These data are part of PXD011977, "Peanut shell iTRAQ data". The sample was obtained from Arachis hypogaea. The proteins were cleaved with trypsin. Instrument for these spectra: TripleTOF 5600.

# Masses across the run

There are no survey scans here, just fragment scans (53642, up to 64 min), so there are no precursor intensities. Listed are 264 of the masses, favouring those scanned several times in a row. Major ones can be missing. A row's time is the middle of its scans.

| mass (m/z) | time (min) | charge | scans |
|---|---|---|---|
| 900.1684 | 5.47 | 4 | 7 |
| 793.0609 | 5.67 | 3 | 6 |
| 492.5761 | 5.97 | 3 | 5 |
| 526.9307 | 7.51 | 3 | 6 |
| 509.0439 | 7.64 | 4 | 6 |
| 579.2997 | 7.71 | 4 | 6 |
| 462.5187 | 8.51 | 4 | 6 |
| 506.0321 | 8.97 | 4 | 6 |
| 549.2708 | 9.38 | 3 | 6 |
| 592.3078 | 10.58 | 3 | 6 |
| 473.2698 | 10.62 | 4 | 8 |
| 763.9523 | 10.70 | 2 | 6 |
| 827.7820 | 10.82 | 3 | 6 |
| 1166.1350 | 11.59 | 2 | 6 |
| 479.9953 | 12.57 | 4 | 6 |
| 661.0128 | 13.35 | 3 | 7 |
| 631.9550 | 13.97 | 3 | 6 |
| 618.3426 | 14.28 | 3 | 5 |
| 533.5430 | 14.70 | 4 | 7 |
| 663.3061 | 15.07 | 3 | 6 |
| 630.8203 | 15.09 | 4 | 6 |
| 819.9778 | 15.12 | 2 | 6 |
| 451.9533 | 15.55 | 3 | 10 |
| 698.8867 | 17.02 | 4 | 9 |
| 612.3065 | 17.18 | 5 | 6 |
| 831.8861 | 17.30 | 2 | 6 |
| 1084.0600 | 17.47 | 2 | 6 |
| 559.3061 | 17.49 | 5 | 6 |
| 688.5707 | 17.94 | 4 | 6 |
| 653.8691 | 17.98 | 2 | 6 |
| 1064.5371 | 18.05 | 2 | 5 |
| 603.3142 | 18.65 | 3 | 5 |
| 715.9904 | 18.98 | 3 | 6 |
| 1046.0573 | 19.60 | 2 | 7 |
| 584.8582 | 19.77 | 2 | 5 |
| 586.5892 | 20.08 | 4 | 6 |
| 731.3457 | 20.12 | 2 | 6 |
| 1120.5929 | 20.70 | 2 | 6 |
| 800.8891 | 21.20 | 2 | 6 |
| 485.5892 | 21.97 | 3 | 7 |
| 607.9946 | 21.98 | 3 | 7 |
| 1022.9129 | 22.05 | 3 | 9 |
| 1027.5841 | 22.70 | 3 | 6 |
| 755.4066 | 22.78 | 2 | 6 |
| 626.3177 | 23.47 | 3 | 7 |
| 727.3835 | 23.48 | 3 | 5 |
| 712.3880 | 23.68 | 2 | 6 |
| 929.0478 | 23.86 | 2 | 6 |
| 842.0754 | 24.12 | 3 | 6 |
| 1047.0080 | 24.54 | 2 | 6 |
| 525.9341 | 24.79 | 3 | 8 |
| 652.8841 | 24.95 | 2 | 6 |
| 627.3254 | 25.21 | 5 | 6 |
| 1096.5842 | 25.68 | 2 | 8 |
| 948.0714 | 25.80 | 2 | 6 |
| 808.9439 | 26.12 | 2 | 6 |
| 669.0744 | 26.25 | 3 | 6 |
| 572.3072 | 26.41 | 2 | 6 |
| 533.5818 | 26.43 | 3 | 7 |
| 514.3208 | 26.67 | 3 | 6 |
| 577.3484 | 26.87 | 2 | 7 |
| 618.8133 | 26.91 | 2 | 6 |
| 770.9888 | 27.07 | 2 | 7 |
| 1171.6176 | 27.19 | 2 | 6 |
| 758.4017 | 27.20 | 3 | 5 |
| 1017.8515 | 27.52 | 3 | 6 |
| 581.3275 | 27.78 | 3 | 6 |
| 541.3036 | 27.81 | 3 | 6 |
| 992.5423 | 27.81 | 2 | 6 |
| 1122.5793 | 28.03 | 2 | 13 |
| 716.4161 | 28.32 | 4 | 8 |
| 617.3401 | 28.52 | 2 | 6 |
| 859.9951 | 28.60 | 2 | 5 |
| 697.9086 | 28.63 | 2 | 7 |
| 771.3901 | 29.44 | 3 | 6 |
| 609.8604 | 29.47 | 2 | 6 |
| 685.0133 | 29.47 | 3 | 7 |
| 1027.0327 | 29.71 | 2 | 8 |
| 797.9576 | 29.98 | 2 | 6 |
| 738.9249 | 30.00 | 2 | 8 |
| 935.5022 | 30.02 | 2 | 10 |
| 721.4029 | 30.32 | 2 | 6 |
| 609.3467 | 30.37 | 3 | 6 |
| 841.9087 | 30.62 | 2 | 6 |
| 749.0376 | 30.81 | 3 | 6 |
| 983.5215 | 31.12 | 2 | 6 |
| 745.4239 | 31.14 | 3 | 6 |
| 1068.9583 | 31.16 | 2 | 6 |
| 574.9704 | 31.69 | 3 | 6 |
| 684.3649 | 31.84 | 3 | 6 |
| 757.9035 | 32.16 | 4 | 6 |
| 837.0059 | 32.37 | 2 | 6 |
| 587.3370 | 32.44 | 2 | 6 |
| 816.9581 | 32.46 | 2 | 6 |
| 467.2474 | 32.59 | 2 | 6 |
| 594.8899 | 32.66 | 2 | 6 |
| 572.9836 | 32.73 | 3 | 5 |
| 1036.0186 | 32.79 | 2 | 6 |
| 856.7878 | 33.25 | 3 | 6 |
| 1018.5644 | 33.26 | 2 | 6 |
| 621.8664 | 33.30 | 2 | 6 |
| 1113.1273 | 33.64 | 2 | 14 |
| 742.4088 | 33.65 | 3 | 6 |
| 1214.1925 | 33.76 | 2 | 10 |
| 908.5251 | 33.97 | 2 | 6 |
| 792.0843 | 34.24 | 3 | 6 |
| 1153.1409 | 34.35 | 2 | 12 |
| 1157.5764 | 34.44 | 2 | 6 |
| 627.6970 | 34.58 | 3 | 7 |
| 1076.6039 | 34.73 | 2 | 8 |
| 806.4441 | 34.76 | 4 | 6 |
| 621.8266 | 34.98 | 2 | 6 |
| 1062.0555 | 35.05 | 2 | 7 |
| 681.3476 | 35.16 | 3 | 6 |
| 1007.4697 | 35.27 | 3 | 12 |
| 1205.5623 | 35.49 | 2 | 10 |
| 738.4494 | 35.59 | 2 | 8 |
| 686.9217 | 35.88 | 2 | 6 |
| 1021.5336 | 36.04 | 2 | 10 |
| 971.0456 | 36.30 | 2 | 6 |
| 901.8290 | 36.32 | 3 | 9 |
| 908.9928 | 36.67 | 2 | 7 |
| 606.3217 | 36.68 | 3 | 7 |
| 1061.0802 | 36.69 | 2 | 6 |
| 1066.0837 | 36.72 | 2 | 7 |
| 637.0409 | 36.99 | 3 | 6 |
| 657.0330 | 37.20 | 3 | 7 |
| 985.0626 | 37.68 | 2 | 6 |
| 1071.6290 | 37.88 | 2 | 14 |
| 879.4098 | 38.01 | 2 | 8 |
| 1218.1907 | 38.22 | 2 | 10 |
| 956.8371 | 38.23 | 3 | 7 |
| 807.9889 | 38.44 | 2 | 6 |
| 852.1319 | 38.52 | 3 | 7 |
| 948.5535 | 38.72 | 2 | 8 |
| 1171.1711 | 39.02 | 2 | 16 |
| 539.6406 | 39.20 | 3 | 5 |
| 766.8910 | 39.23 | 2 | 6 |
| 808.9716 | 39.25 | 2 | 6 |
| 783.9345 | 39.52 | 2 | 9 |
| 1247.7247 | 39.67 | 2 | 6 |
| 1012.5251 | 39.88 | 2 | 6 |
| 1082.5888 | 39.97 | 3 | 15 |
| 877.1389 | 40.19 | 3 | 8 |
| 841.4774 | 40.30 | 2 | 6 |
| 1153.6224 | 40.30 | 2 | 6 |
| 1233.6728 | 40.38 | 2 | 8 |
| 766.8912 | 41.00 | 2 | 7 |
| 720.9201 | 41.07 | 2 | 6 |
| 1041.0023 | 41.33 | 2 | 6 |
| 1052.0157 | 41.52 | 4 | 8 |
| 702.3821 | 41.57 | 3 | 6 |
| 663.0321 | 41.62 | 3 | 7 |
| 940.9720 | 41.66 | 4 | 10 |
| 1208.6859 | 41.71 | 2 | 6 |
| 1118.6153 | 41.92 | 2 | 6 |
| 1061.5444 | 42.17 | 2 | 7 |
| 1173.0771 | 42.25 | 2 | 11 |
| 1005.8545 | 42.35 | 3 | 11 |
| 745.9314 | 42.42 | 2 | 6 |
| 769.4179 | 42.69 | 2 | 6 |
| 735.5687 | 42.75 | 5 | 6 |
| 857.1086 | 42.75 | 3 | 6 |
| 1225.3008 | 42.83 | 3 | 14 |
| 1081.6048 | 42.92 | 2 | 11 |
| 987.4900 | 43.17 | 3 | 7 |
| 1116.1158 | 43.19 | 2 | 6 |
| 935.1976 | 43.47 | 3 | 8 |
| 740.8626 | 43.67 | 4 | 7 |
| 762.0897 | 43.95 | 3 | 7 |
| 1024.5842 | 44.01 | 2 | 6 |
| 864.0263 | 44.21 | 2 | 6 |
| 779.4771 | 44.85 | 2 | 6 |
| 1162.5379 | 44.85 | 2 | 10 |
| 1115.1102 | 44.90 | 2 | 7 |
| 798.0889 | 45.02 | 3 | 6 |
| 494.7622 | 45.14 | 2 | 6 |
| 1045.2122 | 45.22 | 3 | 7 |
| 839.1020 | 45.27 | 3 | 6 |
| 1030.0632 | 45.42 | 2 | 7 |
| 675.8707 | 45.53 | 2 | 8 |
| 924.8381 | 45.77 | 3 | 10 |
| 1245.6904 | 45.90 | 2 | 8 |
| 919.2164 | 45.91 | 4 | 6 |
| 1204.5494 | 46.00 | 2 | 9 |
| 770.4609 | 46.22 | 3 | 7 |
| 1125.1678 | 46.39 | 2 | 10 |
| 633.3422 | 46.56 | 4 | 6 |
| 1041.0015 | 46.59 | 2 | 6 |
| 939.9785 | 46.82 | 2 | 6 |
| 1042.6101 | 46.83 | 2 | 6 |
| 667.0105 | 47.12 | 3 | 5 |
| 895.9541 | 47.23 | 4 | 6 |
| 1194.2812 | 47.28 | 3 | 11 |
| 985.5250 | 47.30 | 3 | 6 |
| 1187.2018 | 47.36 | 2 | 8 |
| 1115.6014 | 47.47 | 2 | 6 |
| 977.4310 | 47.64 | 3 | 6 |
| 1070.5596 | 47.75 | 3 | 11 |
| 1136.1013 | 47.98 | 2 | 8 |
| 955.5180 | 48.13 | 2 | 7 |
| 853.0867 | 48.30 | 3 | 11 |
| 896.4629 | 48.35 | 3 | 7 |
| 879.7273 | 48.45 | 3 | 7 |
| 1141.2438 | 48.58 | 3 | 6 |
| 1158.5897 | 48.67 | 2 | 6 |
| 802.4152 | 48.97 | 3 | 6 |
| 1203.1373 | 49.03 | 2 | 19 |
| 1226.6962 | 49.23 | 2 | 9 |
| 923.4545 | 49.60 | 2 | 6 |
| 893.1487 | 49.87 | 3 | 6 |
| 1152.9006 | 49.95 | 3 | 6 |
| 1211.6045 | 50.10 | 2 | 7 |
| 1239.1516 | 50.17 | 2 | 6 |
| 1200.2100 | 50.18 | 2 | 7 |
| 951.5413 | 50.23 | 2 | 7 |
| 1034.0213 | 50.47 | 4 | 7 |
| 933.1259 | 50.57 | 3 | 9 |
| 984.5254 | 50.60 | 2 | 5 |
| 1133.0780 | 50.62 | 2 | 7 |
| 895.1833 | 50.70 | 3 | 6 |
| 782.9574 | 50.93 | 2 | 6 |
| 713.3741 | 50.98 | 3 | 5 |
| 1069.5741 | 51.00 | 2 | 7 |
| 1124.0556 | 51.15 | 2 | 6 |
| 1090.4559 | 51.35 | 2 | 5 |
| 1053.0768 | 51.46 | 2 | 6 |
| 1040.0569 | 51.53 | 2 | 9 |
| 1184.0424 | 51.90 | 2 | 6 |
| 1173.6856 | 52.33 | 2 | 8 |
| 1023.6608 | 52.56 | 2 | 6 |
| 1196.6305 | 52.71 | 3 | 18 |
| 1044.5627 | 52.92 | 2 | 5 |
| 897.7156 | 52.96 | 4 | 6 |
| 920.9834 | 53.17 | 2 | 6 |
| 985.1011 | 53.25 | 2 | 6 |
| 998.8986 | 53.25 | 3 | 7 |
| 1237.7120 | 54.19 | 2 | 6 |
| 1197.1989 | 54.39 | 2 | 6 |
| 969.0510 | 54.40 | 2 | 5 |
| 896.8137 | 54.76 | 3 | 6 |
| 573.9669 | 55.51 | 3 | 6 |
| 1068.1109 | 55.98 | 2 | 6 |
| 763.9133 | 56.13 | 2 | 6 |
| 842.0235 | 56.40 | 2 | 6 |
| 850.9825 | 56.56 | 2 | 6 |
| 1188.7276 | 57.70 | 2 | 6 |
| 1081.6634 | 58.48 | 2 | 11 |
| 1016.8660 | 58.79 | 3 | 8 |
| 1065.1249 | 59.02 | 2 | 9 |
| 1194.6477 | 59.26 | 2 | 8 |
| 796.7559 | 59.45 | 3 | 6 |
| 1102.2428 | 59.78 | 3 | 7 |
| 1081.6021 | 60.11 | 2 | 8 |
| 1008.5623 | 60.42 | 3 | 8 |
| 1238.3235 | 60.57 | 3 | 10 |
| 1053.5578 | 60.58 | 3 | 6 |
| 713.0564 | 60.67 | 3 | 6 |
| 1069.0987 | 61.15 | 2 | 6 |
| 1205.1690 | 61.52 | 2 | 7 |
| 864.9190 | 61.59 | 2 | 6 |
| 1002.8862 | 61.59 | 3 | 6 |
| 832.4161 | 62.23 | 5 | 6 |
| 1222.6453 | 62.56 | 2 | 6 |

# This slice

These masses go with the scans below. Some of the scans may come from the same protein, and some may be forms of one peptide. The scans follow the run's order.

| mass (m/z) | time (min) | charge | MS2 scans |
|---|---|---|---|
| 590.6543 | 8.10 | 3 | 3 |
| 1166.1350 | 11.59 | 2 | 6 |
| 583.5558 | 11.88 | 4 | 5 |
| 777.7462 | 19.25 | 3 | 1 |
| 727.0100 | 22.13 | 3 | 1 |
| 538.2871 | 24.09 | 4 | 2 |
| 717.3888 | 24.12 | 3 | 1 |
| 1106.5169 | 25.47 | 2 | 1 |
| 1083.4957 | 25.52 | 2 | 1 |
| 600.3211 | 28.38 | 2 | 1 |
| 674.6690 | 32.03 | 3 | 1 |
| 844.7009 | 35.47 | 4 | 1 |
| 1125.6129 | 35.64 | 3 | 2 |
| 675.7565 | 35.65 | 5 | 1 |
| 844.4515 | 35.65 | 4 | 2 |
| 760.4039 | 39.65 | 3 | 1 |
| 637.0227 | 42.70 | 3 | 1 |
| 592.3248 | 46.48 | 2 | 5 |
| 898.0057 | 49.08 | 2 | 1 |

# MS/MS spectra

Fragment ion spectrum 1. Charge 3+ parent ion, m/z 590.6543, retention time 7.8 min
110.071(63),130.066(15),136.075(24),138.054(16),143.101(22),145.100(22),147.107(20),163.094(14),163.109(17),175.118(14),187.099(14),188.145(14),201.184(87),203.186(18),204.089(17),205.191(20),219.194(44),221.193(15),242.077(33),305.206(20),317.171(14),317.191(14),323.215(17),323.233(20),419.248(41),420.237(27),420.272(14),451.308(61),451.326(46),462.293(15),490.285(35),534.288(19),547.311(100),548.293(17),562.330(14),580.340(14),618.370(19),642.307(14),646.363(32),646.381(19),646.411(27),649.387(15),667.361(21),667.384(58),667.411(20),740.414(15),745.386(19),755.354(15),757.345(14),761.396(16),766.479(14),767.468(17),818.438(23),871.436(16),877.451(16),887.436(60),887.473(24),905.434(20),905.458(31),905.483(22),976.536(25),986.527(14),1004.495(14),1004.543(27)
Proposed sequence: [+304.2054]-NAGVN[+0.9840]GSVVSEK[+304.2054], probability 99%
Protein: RuBisCO large subunit-binding protein subunit beta (Ahy_B08g091738, A0A444Y2P1)
Fragment matches: 451.326 (y1), 667.384 (y3), 419.248 (b1), 490.285 (b2), 547.311 (b3), 646.381 (b4), 761.396 (b5), 818.438 (b6), 905.458 (b7), 1004.543 (b8), 649.387 (y3-18), 667.361 (y11-18(2+)), 887.436 (b7-18), 986.527 (b8-18), 462.293 (a2), 976.536 (a8)

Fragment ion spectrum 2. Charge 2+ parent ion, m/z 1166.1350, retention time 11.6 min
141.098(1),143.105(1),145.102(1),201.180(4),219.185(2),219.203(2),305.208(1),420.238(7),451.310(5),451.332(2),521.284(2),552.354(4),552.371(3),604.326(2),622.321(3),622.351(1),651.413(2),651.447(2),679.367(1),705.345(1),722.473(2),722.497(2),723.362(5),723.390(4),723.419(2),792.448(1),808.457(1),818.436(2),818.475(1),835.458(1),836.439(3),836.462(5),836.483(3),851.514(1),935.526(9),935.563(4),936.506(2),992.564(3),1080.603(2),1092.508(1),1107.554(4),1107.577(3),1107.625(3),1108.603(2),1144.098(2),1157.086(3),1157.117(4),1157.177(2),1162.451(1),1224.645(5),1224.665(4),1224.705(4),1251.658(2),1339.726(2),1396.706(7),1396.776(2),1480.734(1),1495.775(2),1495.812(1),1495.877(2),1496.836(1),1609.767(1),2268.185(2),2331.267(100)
Proposed sequence: [+304.2054]-DTTTIVGDGSTQEAVTK[+304.2054], probability 99%
Protein: RuBisCO large subunit-binding protein subunit beta (Ahy_B08g091738, A0A444Y2P1)
Fragment matches: 451.310 (y1), 552.371 (y2), 722.473 (y4), 851.514 (y5), 1080.603 (y7), 1224.665 (y9), 1339.726 (y10), 1396.706 (y11), 1495.775 (y12), 420.238 (b1), 521.284 (b2), 622.321 (b3), 723.390 (b4), 836.462 (b5), 935.526 (b6), 992.564 (b7), 1107.577 (b8), 1251.658 (b10), 1480.734 (b12), 1609.767 (b13), 604.326 (b3-18), 818.436 (b5-18), 1157.117 (prec-18(2+))

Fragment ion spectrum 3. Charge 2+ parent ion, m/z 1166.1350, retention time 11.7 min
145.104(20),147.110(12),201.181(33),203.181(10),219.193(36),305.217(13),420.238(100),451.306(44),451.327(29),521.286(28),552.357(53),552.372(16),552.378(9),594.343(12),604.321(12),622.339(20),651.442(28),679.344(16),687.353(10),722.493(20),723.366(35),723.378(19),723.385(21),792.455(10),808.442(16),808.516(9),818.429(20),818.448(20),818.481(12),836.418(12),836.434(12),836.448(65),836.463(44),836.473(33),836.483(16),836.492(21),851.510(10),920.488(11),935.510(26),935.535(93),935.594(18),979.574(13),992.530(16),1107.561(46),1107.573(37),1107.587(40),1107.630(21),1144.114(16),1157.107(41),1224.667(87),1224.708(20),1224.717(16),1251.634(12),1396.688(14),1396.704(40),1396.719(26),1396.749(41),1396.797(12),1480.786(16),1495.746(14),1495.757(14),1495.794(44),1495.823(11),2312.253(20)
The same precursor as scan 2 and at about the same time. The peaks in common include scan 2's b6, b8, b10, y2, y5, y9, y11 and y12.
Proposed sequence: [+304.2054]-DTTTIVGDGSTQEAVTK[+304.2054], probability 99%
Protein: RuBisCO large subunit-binding protein subunit beta (Ahy_B08g091738, A0A444Y2P1)
Fragment matches: 552.372 (y2), 651.442 (y3), 851.510 (y5), 979.574 (y6), 1224.667 (y9), 1396.719 (y11), 1495.794 (y12), 420.238 (b1), 521.286 (b2), 622.339 (b3), 723.385 (b4), 836.463 (b5), 935.535 (b6), 1107.587 (b8), 1251.634 (b10), 604.321 (b3-18), 818.448 (b5-18), 594.343 (a3), 1157.107 (prec-18(2+))

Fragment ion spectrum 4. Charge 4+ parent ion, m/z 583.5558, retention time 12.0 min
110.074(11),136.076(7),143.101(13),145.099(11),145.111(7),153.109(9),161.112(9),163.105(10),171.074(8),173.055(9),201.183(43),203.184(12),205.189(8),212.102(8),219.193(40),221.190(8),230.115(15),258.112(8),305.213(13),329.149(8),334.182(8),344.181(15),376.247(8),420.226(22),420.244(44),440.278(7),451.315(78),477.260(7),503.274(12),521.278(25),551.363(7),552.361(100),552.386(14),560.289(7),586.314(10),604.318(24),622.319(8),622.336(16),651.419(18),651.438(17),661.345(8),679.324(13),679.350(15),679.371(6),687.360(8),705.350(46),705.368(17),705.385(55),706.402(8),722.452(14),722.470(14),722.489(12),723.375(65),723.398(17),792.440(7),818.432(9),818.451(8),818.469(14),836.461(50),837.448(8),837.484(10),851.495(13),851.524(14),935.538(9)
The same neutral mass as scan 2, in a different charge state and at about the same time. Recurring here: that scan's b3, b4, b5, b6, y1, y2, y4 and y5.
Proposed sequence: [+304.2054]-DTTTIVGDGSTQEAVTK[+304.2054], probability 99%
Protein: RuBisCO large subunit-binding protein subunit beta (Ahy_B08g091738, A0A444Y2P1)
Fragment matches: 451.315 (y1), 552.361 (y2), 651.438 (y3), 722.470 (y4), 851.524 (y5), 420.244 (b1), 521.278 (b2), 622.336 (b3), 723.375 (b4), 836.461 (b5), 935.538 (b6), 661.345 (y10-18(2+)), 503.274 (b2-18), 604.318 (b3-18), 705.368 (b4-18), 818.451 (b5-18), 173.055 (int(GD)), 212.102 (int(TQ-18)), 230.115 (int(TQ)), 305.213 (intact tag)

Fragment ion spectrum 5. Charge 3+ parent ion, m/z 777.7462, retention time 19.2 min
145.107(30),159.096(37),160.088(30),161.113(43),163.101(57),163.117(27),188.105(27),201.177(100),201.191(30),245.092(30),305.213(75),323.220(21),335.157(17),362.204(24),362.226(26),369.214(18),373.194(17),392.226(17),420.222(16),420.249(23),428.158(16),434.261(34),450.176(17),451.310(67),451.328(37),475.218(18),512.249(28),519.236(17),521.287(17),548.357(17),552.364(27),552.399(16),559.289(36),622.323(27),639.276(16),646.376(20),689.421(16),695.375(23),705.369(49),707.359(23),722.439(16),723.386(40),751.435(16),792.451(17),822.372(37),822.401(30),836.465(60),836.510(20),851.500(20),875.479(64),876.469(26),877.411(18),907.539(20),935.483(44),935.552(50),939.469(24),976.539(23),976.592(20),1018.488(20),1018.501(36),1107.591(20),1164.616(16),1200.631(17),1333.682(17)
The same neutral mass as scan 4, at another charge, but 7 min later. Recurring here: scan 4's b2, b3, b4, b5, b6, y1 and y2.
Proposed sequence: [+304.2054]-DTTTIVGDGSTQEAVTK[+304.2054], probability 99%
Protein: RuBisCO large subunit-binding protein subunit beta (Ahy_B08g091738, A0A444Y2P1)
Fragment matches: 451.310 (y1), 552.364 (y2), 851.500 (y5), 521.287 (b2), 622.323 (b3), 723.386 (b4), 836.465 (b5), 935.552 (b6), 1107.591 (b8), 1164.616 (b9), 705.369 (b4-18), 907.539 (a6), 305.213 (intact tag)

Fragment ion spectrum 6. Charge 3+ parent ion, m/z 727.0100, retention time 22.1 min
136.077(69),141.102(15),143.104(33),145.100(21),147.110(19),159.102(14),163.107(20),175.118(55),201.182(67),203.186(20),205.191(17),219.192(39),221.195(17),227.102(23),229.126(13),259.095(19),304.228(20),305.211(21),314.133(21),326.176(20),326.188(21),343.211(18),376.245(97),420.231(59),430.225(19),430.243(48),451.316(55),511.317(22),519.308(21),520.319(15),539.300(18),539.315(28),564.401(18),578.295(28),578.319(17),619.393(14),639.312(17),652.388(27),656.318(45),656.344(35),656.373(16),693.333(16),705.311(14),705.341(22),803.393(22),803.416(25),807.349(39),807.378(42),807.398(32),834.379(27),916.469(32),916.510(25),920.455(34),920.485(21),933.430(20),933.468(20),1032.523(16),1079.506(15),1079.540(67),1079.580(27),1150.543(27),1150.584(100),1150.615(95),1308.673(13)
Proposed sequence: [+304.2054]-SADN[+0.9840]NLYVVEGM[+15.9949]QFDR, probability 45%
Protein: a variant or close relative of RuBisCO large subunit-binding protein subunit beta (Ahy_B08g091738, A0A444Y2P1), if the peptide is right
Fragment matches: 175.118 (y1), 693.333 (b4), 807.378 (b5), 920.455 (b6), 136.077 (immonium Y), 305.211 (intact tag)

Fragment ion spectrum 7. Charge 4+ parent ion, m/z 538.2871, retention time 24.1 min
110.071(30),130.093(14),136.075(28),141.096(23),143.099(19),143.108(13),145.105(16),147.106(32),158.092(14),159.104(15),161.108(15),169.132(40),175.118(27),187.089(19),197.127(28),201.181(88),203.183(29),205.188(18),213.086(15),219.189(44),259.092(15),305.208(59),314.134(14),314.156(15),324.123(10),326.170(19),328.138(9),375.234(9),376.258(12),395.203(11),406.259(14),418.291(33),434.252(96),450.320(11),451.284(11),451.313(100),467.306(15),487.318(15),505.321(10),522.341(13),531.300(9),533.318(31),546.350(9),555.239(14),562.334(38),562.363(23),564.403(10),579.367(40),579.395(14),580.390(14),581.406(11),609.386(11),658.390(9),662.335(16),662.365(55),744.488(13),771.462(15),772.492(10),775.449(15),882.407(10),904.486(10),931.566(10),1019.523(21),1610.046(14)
Proposed sequence: [+304.2054]-EVELEDPVENIGAK[+304.2054], probability 99%
Protein: RuBisCO large subunit-binding protein subunit beta (Ahy_B08g091738, A0A444Y2P1)
Fragment matches: 451.313 (y1), 522.341 (y2), 579.367 (y3), 434.252 (b1), 533.318 (b2), 662.365 (b3), 775.449 (b4), 904.486 (b5), 1019.523 (b6), 406.259 (a1), 505.321 (a2), 326.170 (int(PVE)), 305.208 (intact tag)

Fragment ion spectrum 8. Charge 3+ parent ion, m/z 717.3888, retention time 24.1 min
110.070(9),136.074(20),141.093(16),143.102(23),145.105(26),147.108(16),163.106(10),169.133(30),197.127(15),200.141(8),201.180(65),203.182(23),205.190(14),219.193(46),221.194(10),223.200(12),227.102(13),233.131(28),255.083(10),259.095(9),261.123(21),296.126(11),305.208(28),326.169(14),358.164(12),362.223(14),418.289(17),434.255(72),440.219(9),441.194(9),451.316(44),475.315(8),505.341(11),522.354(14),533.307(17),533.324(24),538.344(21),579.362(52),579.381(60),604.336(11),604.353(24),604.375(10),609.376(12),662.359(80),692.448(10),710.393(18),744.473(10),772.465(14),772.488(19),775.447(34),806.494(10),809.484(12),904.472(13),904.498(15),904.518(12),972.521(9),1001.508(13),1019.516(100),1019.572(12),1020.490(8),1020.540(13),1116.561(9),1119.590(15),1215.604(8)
The same neutral mass as scan 7, in a different charge state and at about the same time. Recurring here: scan 7's b2, b3, b4, b5, b6, y1, y2 and y3.
Proposed sequence: [+304.2054]-EVELEDPVENIGAK[+304.2054], probability 99%
Protein: RuBisCO large subunit-binding protein subunit beta (Ahy_B08g091738, A0A444Y2P1)
Fragment matches: 451.316 (y1), 522.354 (y2), 579.381 (y3), 692.448 (y4), 806.494 (y5), 434.255 (b1), 533.324 (b2), 662.359 (b3), 775.447 (b4), 904.498 (b5), 1019.516 (b6), 1116.561 (b7), 1001.508 (b6-18), 326.169 (int(PVE)), 441.194 (int(EDPV))

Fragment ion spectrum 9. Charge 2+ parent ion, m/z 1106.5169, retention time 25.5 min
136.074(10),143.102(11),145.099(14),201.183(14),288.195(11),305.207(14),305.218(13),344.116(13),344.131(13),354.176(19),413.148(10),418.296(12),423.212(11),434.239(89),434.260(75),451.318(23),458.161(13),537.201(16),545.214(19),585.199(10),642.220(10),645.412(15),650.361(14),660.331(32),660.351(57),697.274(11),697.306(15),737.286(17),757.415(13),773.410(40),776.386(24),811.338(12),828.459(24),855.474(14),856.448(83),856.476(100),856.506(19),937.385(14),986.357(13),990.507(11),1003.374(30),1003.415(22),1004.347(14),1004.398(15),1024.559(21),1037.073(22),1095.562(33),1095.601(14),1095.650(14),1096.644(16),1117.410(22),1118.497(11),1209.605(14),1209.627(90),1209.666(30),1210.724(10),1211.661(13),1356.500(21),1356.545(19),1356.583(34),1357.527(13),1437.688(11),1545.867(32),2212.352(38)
Proposed sequence: [+304.2054]-EPEPVPAANPMDNSGYGY, probability 90%
Protein: RuBisCO large subunit-binding protein subunit beta (Ahy_B08g091738, A0A444Y2P1)
Fragment matches: 1003.374 (y9), 1117.410 (y10), 1356.545 (y13), 434.260 (b1), 660.351 (b3), 757.415 (b4), 856.476 (b5), 1024.559 (b7), 1095.601 (b8), 1209.627 (b9), 986.357 (y9-17), 354.176 (int(PAAN)), 136.074 (immonium Y)

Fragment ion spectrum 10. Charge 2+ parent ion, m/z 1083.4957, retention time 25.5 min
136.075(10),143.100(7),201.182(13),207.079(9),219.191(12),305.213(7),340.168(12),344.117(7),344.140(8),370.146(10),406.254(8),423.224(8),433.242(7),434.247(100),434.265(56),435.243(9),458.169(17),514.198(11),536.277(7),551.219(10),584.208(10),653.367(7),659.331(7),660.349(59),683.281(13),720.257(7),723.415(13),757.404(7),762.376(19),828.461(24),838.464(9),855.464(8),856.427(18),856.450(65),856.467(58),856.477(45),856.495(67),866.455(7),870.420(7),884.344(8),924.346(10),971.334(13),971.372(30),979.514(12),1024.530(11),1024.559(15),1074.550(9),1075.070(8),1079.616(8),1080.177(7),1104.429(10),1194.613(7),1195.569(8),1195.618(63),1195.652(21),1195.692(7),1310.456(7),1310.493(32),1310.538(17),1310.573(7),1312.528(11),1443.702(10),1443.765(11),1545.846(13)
Proposed sequence: [+304.2054]-EPEPVPAGNPMDNSGYGM, probability 99%
Protein: a variant or close relative of RuBisCO large subunit-binding protein subunit beta (Ahy_B08g091738, A0A444Y2P1)
Fragment matches: 207.079 (y2), 370.146 (y3), 514.198 (y5), 971.372 (y9), 1310.493 (y13), 434.247 (b1), 660.349 (b3), 757.404 (b4), 856.467 (b5), 1024.559 (b7), 1195.618 (b9), 838.464 (b5-18), 406.254 (a1), 423.224 (int(PEPV)), 458.169 (int(NPMD)), 136.075 (immonium Y), 305.213 (intact tag)

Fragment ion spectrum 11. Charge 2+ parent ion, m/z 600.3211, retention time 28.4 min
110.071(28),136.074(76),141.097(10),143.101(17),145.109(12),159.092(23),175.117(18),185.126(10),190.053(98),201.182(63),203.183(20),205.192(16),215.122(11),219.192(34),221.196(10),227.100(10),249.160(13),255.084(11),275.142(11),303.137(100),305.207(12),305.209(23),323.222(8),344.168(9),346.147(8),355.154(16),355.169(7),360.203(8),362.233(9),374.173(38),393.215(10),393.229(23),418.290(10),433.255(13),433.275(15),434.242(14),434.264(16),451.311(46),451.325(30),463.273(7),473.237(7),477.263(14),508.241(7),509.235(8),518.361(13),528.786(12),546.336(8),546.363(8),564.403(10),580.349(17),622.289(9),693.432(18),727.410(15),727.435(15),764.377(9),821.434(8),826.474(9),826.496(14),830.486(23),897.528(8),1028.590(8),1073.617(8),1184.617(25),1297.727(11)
Proposed sequence: [+42.0106]-M[+15.9949]LAVFEK[+304.2054], probability 99%
Protein: Stem-specific protein (Ahy_B09g100169, A0A444XX06)
Fragment matches: 451.325 (y1), 580.349 (y2), 727.435 (y3), 826.496 (y4), 897.528 (y5), 190.053 (b1), 303.137 (b2), 374.173 (b3), 473.237 (b4), 275.142 (a2)

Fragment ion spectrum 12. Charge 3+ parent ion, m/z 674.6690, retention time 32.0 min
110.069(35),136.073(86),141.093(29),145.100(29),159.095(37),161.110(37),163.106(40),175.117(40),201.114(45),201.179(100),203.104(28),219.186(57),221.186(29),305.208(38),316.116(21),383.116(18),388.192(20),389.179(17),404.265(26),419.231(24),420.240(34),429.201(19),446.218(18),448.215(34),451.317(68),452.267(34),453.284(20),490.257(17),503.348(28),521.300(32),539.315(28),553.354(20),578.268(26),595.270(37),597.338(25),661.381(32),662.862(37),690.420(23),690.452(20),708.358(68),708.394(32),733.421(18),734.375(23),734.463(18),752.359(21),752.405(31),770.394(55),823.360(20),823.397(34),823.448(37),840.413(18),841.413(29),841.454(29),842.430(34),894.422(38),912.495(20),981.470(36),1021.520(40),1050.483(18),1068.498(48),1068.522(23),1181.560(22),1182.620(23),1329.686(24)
Proposed sequence: [+304.2054]-FSGSSAISSADLFGESR, probability 99%
Protein: Arf-GAP domain-containing protein (Ahy_A01g004093, A0A445EVC7)
Fragment matches: 175.117 (y1), 448.215 (y4), 708.358 (y6), 823.397 (y7), 894.422 (y8), 981.470 (y9), 1068.498 (y10), 1181.560 (y11), 539.315 (b2), 770.394 (b5), 578.268 (y5-17), 1050.483 (y10-18), 521.300 (b2-18)

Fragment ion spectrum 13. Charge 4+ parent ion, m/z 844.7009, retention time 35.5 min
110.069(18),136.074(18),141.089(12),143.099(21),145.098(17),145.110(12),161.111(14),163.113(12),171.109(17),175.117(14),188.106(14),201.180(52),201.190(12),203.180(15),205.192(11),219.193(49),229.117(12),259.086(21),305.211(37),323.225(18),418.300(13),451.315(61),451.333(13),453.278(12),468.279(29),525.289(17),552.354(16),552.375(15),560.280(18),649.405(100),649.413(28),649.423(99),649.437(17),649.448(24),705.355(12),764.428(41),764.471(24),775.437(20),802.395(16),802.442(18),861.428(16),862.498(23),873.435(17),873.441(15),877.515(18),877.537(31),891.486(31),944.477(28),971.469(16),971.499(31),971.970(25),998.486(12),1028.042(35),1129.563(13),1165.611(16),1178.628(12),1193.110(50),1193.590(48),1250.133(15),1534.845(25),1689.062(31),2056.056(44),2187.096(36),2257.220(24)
Proposed sequence: [+304.2054]-YGYNAATGK[+304.2054]YEDLMAAGIIDPTK[+304.2054] via the M+1 peak, probability 70%
Protein: RuBisCO large subunit-binding protein subunit beta (Ahy_B08g091738, A0A444Y2P1), if the peptide is right
Fragment matches: 451.315 (y1), 552.375 (y2), 649.423 (y3), 877.537 (y5), 468.279 (b1), 525.289 (b2), 802.395 (b4), 873.441 (b5), 944.477 (b6), 1534.845 (b9), 971.499 (b12(2+)), 1028.042 (b13(2+)), 1193.110 (b17(2+)), 136.074 (immonium Y)

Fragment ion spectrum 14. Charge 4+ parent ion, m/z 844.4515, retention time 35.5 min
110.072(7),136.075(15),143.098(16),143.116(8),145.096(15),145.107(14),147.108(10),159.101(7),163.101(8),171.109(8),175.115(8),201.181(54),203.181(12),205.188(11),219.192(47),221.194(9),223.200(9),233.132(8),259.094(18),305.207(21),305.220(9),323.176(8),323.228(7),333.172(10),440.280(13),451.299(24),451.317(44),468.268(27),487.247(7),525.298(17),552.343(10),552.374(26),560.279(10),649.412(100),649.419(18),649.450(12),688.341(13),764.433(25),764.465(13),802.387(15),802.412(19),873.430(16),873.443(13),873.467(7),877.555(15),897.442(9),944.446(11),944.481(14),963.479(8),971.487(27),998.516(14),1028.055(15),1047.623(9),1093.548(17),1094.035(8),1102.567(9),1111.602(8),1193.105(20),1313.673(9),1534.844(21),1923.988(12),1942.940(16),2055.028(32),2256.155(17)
Proposed sequence: [+304.2054]-YGYNAATGK[+304.2054]YEDLMAAGIIDPTK[+304.2054], probability 99%
Protein: RuBisCO large subunit-binding protein subunit beta (Ahy_B08g091738, A0A444Y2P1)
Fragment matches: 451.317 (y1), 552.374 (y2), 649.419 (y3), 764.433 (y4), 1047.623 (y7), 468.268 (b1), 525.298 (b2), 802.412 (b4), 873.443 (b5), 944.481 (b6), 1102.567 (b8), 1534.844 (b9), 971.487 (b12(2+)), 2055.028 (b13), 1028.055 (b13(2+)), 1093.548 (b14(2+)), 1193.105 (b17(2+)), 1923.988 (b12-18), 440.280 (a1), 136.075 (immonium Y)

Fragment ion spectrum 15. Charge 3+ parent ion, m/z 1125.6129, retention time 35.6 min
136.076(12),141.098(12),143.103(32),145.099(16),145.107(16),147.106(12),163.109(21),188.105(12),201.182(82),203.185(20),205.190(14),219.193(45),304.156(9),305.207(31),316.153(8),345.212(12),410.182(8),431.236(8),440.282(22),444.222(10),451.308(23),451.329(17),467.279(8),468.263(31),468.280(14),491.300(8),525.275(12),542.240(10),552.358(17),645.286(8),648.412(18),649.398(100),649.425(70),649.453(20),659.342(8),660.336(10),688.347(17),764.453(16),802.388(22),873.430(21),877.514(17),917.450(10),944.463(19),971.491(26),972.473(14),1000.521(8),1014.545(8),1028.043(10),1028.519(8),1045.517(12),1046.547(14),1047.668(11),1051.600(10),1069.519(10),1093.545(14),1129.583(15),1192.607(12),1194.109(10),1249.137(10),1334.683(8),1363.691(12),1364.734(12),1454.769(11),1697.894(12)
Same neutral mass as scan 14, in a different charge state and at about the same time. Shared peaks include scan 14's b1, b5, b6, b12(2+), b13(2+), b14(2+), y1 and y3.
Proposed sequence: [+304.2054]-YGYNAATGK[+304.2054]YEDLMAAGIIDPTK[+304.2054], probability 99%
Protein: RuBisCO large subunit-binding protein subunit beta (Ahy_B08g091738, A0A444Y2P1)
Fragment matches: 451.308 (y1), 552.358 (y2), 649.425 (y3), 764.453 (y4), 877.514 (y5), 468.280 (b1), 688.347 (b3), 802.388 (b4), 873.430 (b5), 944.463 (b6), 1045.517 (b7), 1697.894 (b10), 971.491 (b12(2+)), 1028.043 (b13(2+)), 1093.545 (b14(2+)), 1363.691 (b20(2+)), 1028.519 (b7-17), 440.282 (a1), 136.076 (immonium Y), 305.207 (intact tag)

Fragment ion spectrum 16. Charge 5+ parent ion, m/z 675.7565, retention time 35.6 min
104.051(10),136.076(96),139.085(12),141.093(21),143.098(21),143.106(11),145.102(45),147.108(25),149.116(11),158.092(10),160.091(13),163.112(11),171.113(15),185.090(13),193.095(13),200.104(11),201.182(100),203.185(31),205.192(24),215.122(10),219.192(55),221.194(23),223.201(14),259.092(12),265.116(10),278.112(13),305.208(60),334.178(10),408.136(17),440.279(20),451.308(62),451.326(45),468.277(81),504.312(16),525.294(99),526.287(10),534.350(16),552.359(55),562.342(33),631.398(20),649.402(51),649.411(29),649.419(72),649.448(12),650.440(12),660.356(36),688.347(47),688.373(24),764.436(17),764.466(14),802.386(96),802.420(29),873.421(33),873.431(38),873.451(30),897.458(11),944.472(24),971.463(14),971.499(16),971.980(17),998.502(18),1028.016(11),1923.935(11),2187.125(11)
Same neutral mass as scan 14, in a different charge state and at about the same time. Shared peaks include scan 14's b1, b2, b5, b6, b12(2+), y1, y3 and y4.
Proposed sequence: [+304.2054]-YGYNAATGK[+304.2054]YEDLMAAGIIDPTK[+304.2054], probability 99%
Protein: RuBisCO large subunit-binding protein subunit beta (Ahy_B08g091738, A0A444Y2P1)
Fragment matches: 451.326 (y1), 552.359 (y2), 649.419 (y3), 764.436 (y4), 468.277 (b1), 525.294 (b2), 688.373 (b3), 873.451 (b5), 944.472 (b6), 971.499 (b12(2+)), 1028.016 (b13(2+)), 534.350 (y2-18), 631.398 (y3-18), 1923.935 (b12-18), 440.279 (a1), 660.356 (a3), 200.104 (int(AAG)), 104.051 (immonium M), 136.076 (immonium Y)

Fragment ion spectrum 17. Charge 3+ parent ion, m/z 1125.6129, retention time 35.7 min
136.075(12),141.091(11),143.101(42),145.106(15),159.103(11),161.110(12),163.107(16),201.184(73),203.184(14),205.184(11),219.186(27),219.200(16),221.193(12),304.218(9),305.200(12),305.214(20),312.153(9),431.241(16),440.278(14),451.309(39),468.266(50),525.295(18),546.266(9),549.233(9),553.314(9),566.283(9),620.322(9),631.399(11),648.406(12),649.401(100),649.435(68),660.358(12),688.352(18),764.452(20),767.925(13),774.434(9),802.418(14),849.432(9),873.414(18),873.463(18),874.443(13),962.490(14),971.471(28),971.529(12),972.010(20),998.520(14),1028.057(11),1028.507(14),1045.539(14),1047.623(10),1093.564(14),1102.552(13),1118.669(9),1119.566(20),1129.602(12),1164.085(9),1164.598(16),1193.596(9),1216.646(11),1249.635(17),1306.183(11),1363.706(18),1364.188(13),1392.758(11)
The same precursor as scan 15 and at about the same time. Shared peaks include that scan's b3, b7, b14(2+), b20(2+) and y4.
Proposed sequence: [+304.2054]-YGYNAATGK[+304.2054]YEDLMAAGIIDPTK[+304.2054], probability 99%
Protein: RuBisCO large subunit-binding protein subunit beta (Ahy_B08g091738, A0A444Y2P1)
Fragment matches: 764.452 (y4), 1047.623 (y7), 1118.669 (y8), 525.295 (b2), 688.352 (b3), 802.418 (b4), 1045.539 (b7), 1102.552 (b8), 767.925 (b9(2+)), 1093.564 (b14(2+)), 1164.598 (b16(2+)), 1249.635 (b18(2+)), 1306.183 (b19(2+)), 1363.706 (b20(2+)), 631.399 (y3-18), 1028.507 (b7-17), 962.490 (b12-18(2+)), 440.278 (a1), 660.358 (a3), 136.075 (immonium Y), 305.214 (intact tag)

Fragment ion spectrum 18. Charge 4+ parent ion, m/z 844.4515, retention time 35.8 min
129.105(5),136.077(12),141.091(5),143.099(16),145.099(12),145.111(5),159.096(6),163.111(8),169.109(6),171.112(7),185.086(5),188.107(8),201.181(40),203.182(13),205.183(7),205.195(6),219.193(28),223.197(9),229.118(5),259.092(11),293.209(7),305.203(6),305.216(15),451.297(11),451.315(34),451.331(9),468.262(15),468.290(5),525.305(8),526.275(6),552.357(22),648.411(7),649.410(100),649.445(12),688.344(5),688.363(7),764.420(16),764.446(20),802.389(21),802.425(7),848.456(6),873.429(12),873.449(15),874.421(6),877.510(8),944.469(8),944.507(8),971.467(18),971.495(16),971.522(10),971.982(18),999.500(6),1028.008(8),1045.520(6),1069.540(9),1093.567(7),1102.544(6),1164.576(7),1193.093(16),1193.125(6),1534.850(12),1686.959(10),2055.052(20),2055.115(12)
Same precursor as scan 14 and at about the same time. Shared peaks include that scan's b9, b12(2+), b13, b14(2+), b17(2+), y1, y3 and y4.
Proposed sequence: [+304.2054]-YGYNAATGK[+304.2054]YEDLMAAGIIDPTK[+304.2054], probability 99%
Protein: RuBisCO large subunit-binding protein subunit beta (Ahy_B08g091738, A0A444Y2P1)
Fragment matches: 451.315 (y1), 552.357 (y2), 649.410 (y3), 764.446 (y4), 877.510 (y5), 525.305 (b2), 688.363 (b3), 802.389 (b4), 873.449 (b5), 944.469 (b6), 1045.520 (b7), 1102.544 (b8), 1534.850 (b9), 971.495 (b12(2+)), 2055.052 (b13), 1093.567 (b14(2+)), 1164.576 (b16(2+)), 1193.093 (b17(2+)), 171.112 (int(GI)), 229.118 (int(DL)), 136.077 (immonium Y)

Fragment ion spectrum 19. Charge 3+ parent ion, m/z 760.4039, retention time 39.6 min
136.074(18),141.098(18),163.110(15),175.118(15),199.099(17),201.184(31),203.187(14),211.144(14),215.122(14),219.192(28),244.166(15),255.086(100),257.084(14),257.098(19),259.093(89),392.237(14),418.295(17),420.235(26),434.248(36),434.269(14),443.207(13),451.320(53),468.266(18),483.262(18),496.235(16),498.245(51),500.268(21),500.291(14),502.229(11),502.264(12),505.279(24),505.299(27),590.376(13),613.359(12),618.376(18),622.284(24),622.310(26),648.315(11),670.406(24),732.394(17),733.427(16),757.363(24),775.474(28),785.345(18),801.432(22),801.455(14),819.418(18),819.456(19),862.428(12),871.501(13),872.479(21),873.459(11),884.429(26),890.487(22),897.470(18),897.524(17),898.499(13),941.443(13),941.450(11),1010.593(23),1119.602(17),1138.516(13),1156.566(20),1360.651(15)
Proposed sequence: [+304.2054]-DSDYVGSQIIGAVGIPVER, probability 99%
Protein: Phospholipase D (Ahy_Scaffold1g106625, A0A444WQV1)
Fragment matches: 175.118 (y1), 500.291 (y4), 613.359 (y5), 897.524 (y9), 1010.593 (y10), 420.235 (b1), 622.310 (b3), 884.429 (b5), 941.450 (b6), 483.262 (y4-17), 1138.516 (b8-18), 392.237 (a1), 136.074 (immonium Y)

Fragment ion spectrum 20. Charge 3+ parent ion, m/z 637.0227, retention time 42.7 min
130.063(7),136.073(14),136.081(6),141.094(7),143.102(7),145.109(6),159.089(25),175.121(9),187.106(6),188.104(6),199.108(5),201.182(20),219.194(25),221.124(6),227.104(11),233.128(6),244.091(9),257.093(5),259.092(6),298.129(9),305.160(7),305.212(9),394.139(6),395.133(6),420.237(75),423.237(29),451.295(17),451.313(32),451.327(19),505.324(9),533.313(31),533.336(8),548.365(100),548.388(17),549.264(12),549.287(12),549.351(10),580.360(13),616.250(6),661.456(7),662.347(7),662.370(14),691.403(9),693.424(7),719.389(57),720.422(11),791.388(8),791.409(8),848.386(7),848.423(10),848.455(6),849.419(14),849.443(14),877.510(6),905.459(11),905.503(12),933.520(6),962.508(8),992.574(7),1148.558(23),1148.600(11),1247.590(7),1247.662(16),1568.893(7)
Proposed sequence: [+304.2054]-DIWWQDVIPK[+304.2054] via the M+1 peak, probability 90%
Protein: acetate--CoA ligase (Ahy_A06g029363, A0A445CT72)
Fragment matches: 451.313 (y1), 548.365 (y2), 661.456 (y3), 420.237 (b1), 533.313 (b2), 719.389 (b3), 1148.558 (b6), 505.324 (a2), 691.403 (a3), 616.250 (int(WWQD)), 159.089 (immonium W), 305.212 (intact tag)

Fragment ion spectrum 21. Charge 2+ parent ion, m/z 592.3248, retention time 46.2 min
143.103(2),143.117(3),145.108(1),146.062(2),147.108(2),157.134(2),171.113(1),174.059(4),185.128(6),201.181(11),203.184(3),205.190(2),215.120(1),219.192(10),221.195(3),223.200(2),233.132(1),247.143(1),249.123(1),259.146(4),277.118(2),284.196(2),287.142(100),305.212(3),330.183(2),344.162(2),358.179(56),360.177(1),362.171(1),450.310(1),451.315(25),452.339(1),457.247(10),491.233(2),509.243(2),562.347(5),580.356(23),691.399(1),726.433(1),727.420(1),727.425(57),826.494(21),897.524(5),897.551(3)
Compared with scan 11, this peptide measures about 15.99 Da lighter. The peaks in common include scan 11's y1, y2, y3, y4 and y5. Shifted by that mass: that scan's b1 to 174.059, b2 to 287.142, b3 to 358.179, b4 to 457.247.
Proposed sequence: [+42.0106]-MLAVFEK[+304.2054], probability 99%
Protein: Stem-specific protein (Ahy_B09g100169, A0A444XX06)
Fragment matches: 451.315 (y1), 580.356 (y2), 727.425 (y3), 826.494 (y4), 897.524 (y5), 174.059 (b1), 287.142 (b2), 358.179 (b3), 457.247 (b4), 562.347 (y2-18), 146.062 (a1), 259.146 (a2), 330.183 (a3), 143.117 (int(AV-28)), 157.134 (int(LA-28)), 171.113 (int(AV)), 185.128 (int(LA)), 247.143 (int(VF)), 249.123 (int(FE-28)), 277.118 (int(FE)), 284.196 (int(LAV)), 305.212 (intact tag)

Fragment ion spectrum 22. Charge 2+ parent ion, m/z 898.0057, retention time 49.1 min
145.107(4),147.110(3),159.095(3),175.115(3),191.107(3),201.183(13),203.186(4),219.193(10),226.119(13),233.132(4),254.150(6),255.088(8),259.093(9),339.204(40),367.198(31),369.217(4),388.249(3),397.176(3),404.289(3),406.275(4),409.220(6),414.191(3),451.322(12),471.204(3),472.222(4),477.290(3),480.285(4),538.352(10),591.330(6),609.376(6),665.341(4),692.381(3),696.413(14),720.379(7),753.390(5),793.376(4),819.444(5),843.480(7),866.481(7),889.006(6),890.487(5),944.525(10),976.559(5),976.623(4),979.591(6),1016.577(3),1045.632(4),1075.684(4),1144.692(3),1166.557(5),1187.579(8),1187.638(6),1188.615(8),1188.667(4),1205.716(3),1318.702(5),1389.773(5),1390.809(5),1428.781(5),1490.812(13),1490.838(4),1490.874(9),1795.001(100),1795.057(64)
Proposed sequence: [+304.2054]-TANEVIIVIEAYR, probability 90%
Protein: Stem-specific protein (Ahy_B09g100169, A0A444XX06)
Fragment matches: 409.220 (y3), 1389.773 (y12), 477.290 (b2), 591.330 (b3), 720.379 (b4), 819.444 (b5), 1045.632 (b7), 1144.692 (b8), 367.198 (y6-17(2+)), 480.285 (y8-17(2+)), 692.381 (a4), 889.006 (prec-18(2+))

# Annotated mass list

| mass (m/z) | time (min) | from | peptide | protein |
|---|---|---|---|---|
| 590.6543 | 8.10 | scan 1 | [+304.2054]-NAGVN[+0.9840]GSVVSEK[+304.2054] | RuBisCO large subunit-binding protein subunit beta (A0A444Y2P1) |
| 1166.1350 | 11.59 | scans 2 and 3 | [+304.2054]-DTTTIVGDGSTQEAVTK[+304.2054] | RuBisCO large subunit-binding protein subunit beta (A0A444Y2P1) |
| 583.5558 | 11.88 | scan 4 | [+304.2054]-DTTTIVGDGSTQEAVTK[+304.2054] | RuBisCO large subunit-binding protein subunit beta (A0A444Y2P1) |
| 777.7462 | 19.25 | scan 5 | [+304.2054]-DTTTIVGDGSTQEAVTK[+304.2054] | RuBisCO large subunit-binding protein subunit beta (A0A444Y2P1) |
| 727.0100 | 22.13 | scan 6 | [+304.2054]-SADN[+0.9840]NLYVVEGM[+15.9949]QFDR (only a guess) | a variant or close relative of RuBisCO large subunit-binding protein subunit beta (A0A444Y2P1), if the peptide is right |
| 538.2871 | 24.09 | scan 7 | [+304.2054]-EVELEDPVENIGAK[+304.2054] | RuBisCO large subunit-binding protein subunit beta (A0A444Y2P1) |
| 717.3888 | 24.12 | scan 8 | [+304.2054]-EVELEDPVENIGAK[+304.2054] | RuBisCO large subunit-binding protein subunit beta (A0A444Y2P1) |
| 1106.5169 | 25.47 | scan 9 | [+304.2054]-EPEPVPAANPMDNSGYGY | RuBisCO large subunit-binding protein subunit beta (A0A444Y2P1) |
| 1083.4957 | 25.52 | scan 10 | [+304.2054]-EPEPVPAGNPMDNSGYGM | a variant or close relative of RuBisCO large subunit-binding protein subunit beta (A0A444Y2P1) |
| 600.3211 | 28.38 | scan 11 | [+42.0106]-M[+15.9949]LAVFEK[+304.2054] | Stem-specific protein (A0A444XX06) |
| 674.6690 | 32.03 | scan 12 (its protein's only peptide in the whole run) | [+304.2054]-FSGSSAISSADLFGESR | Arf-GAP domain-containing protein (A0A445EVC7) (rests on one peptide) |
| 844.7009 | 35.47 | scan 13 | [+304.2054]-YGYNAATGK[+304.2054]YEDLMAAGIIDPTK[+304.2054] via the M+1 peak (uncertain) | RuBisCO large subunit-binding protein subunit beta (A0A444Y2P1), if the peptide is right |
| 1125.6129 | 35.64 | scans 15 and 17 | [+304.2054]-YGYNAATGK[+304.2054]YEDLMAAGIIDPTK[+304.2054] | RuBisCO large subunit-binding protein subunit beta (A0A444Y2P1) |
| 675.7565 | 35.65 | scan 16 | [+304.2054]-YGYNAATGK[+304.2054]YEDLMAAGIIDPTK[+304.2054] | RuBisCO large subunit-binding protein subunit beta (A0A444Y2P1) |
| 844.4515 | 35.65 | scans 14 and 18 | [+304.2054]-YGYNAATGK[+304.2054]YEDLMAAGIIDPTK[+304.2054] | RuBisCO large subunit-binding protein subunit beta (A0A444Y2P1) |
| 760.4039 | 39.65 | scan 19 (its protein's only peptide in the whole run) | [+304.2054]-DSDYVGSQIIGAVGIPVER | Phospholipase D (A0A444WQV1) (rests on one peptide) |
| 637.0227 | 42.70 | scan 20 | [+304.2054]-DIWWQDVIPK[+304.2054] via the M+1 peak | acetate--CoA ligase (A0A445CT72) |
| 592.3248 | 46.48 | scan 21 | [+42.0106]-MLAVFEK[+304.2054] | Stem-specific protein (A0A444XX06) |
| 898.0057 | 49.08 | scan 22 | [+304.2054]-TANEVIIVIEAYR | Stem-specific protein (A0A444XX06) |

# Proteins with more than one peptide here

- Scans 1, 2, 3, 4, 5, 7, 8, 9, 10, 14, 15, 16, 17 and 18: 6 peptides of RuBisCO large subunit-binding protein subunit beta (Ahy_B08g091738, A0A444Y2P1) or of its close relatives. Scans 6 and 13 may belong here too.
- Scans 11, 21 and 22: 2 peptides of Stem-specific protein (Ahy_B09g100169, A0A444XX06). These scans cover residues 1-7 and 98-110 of its 249 residues.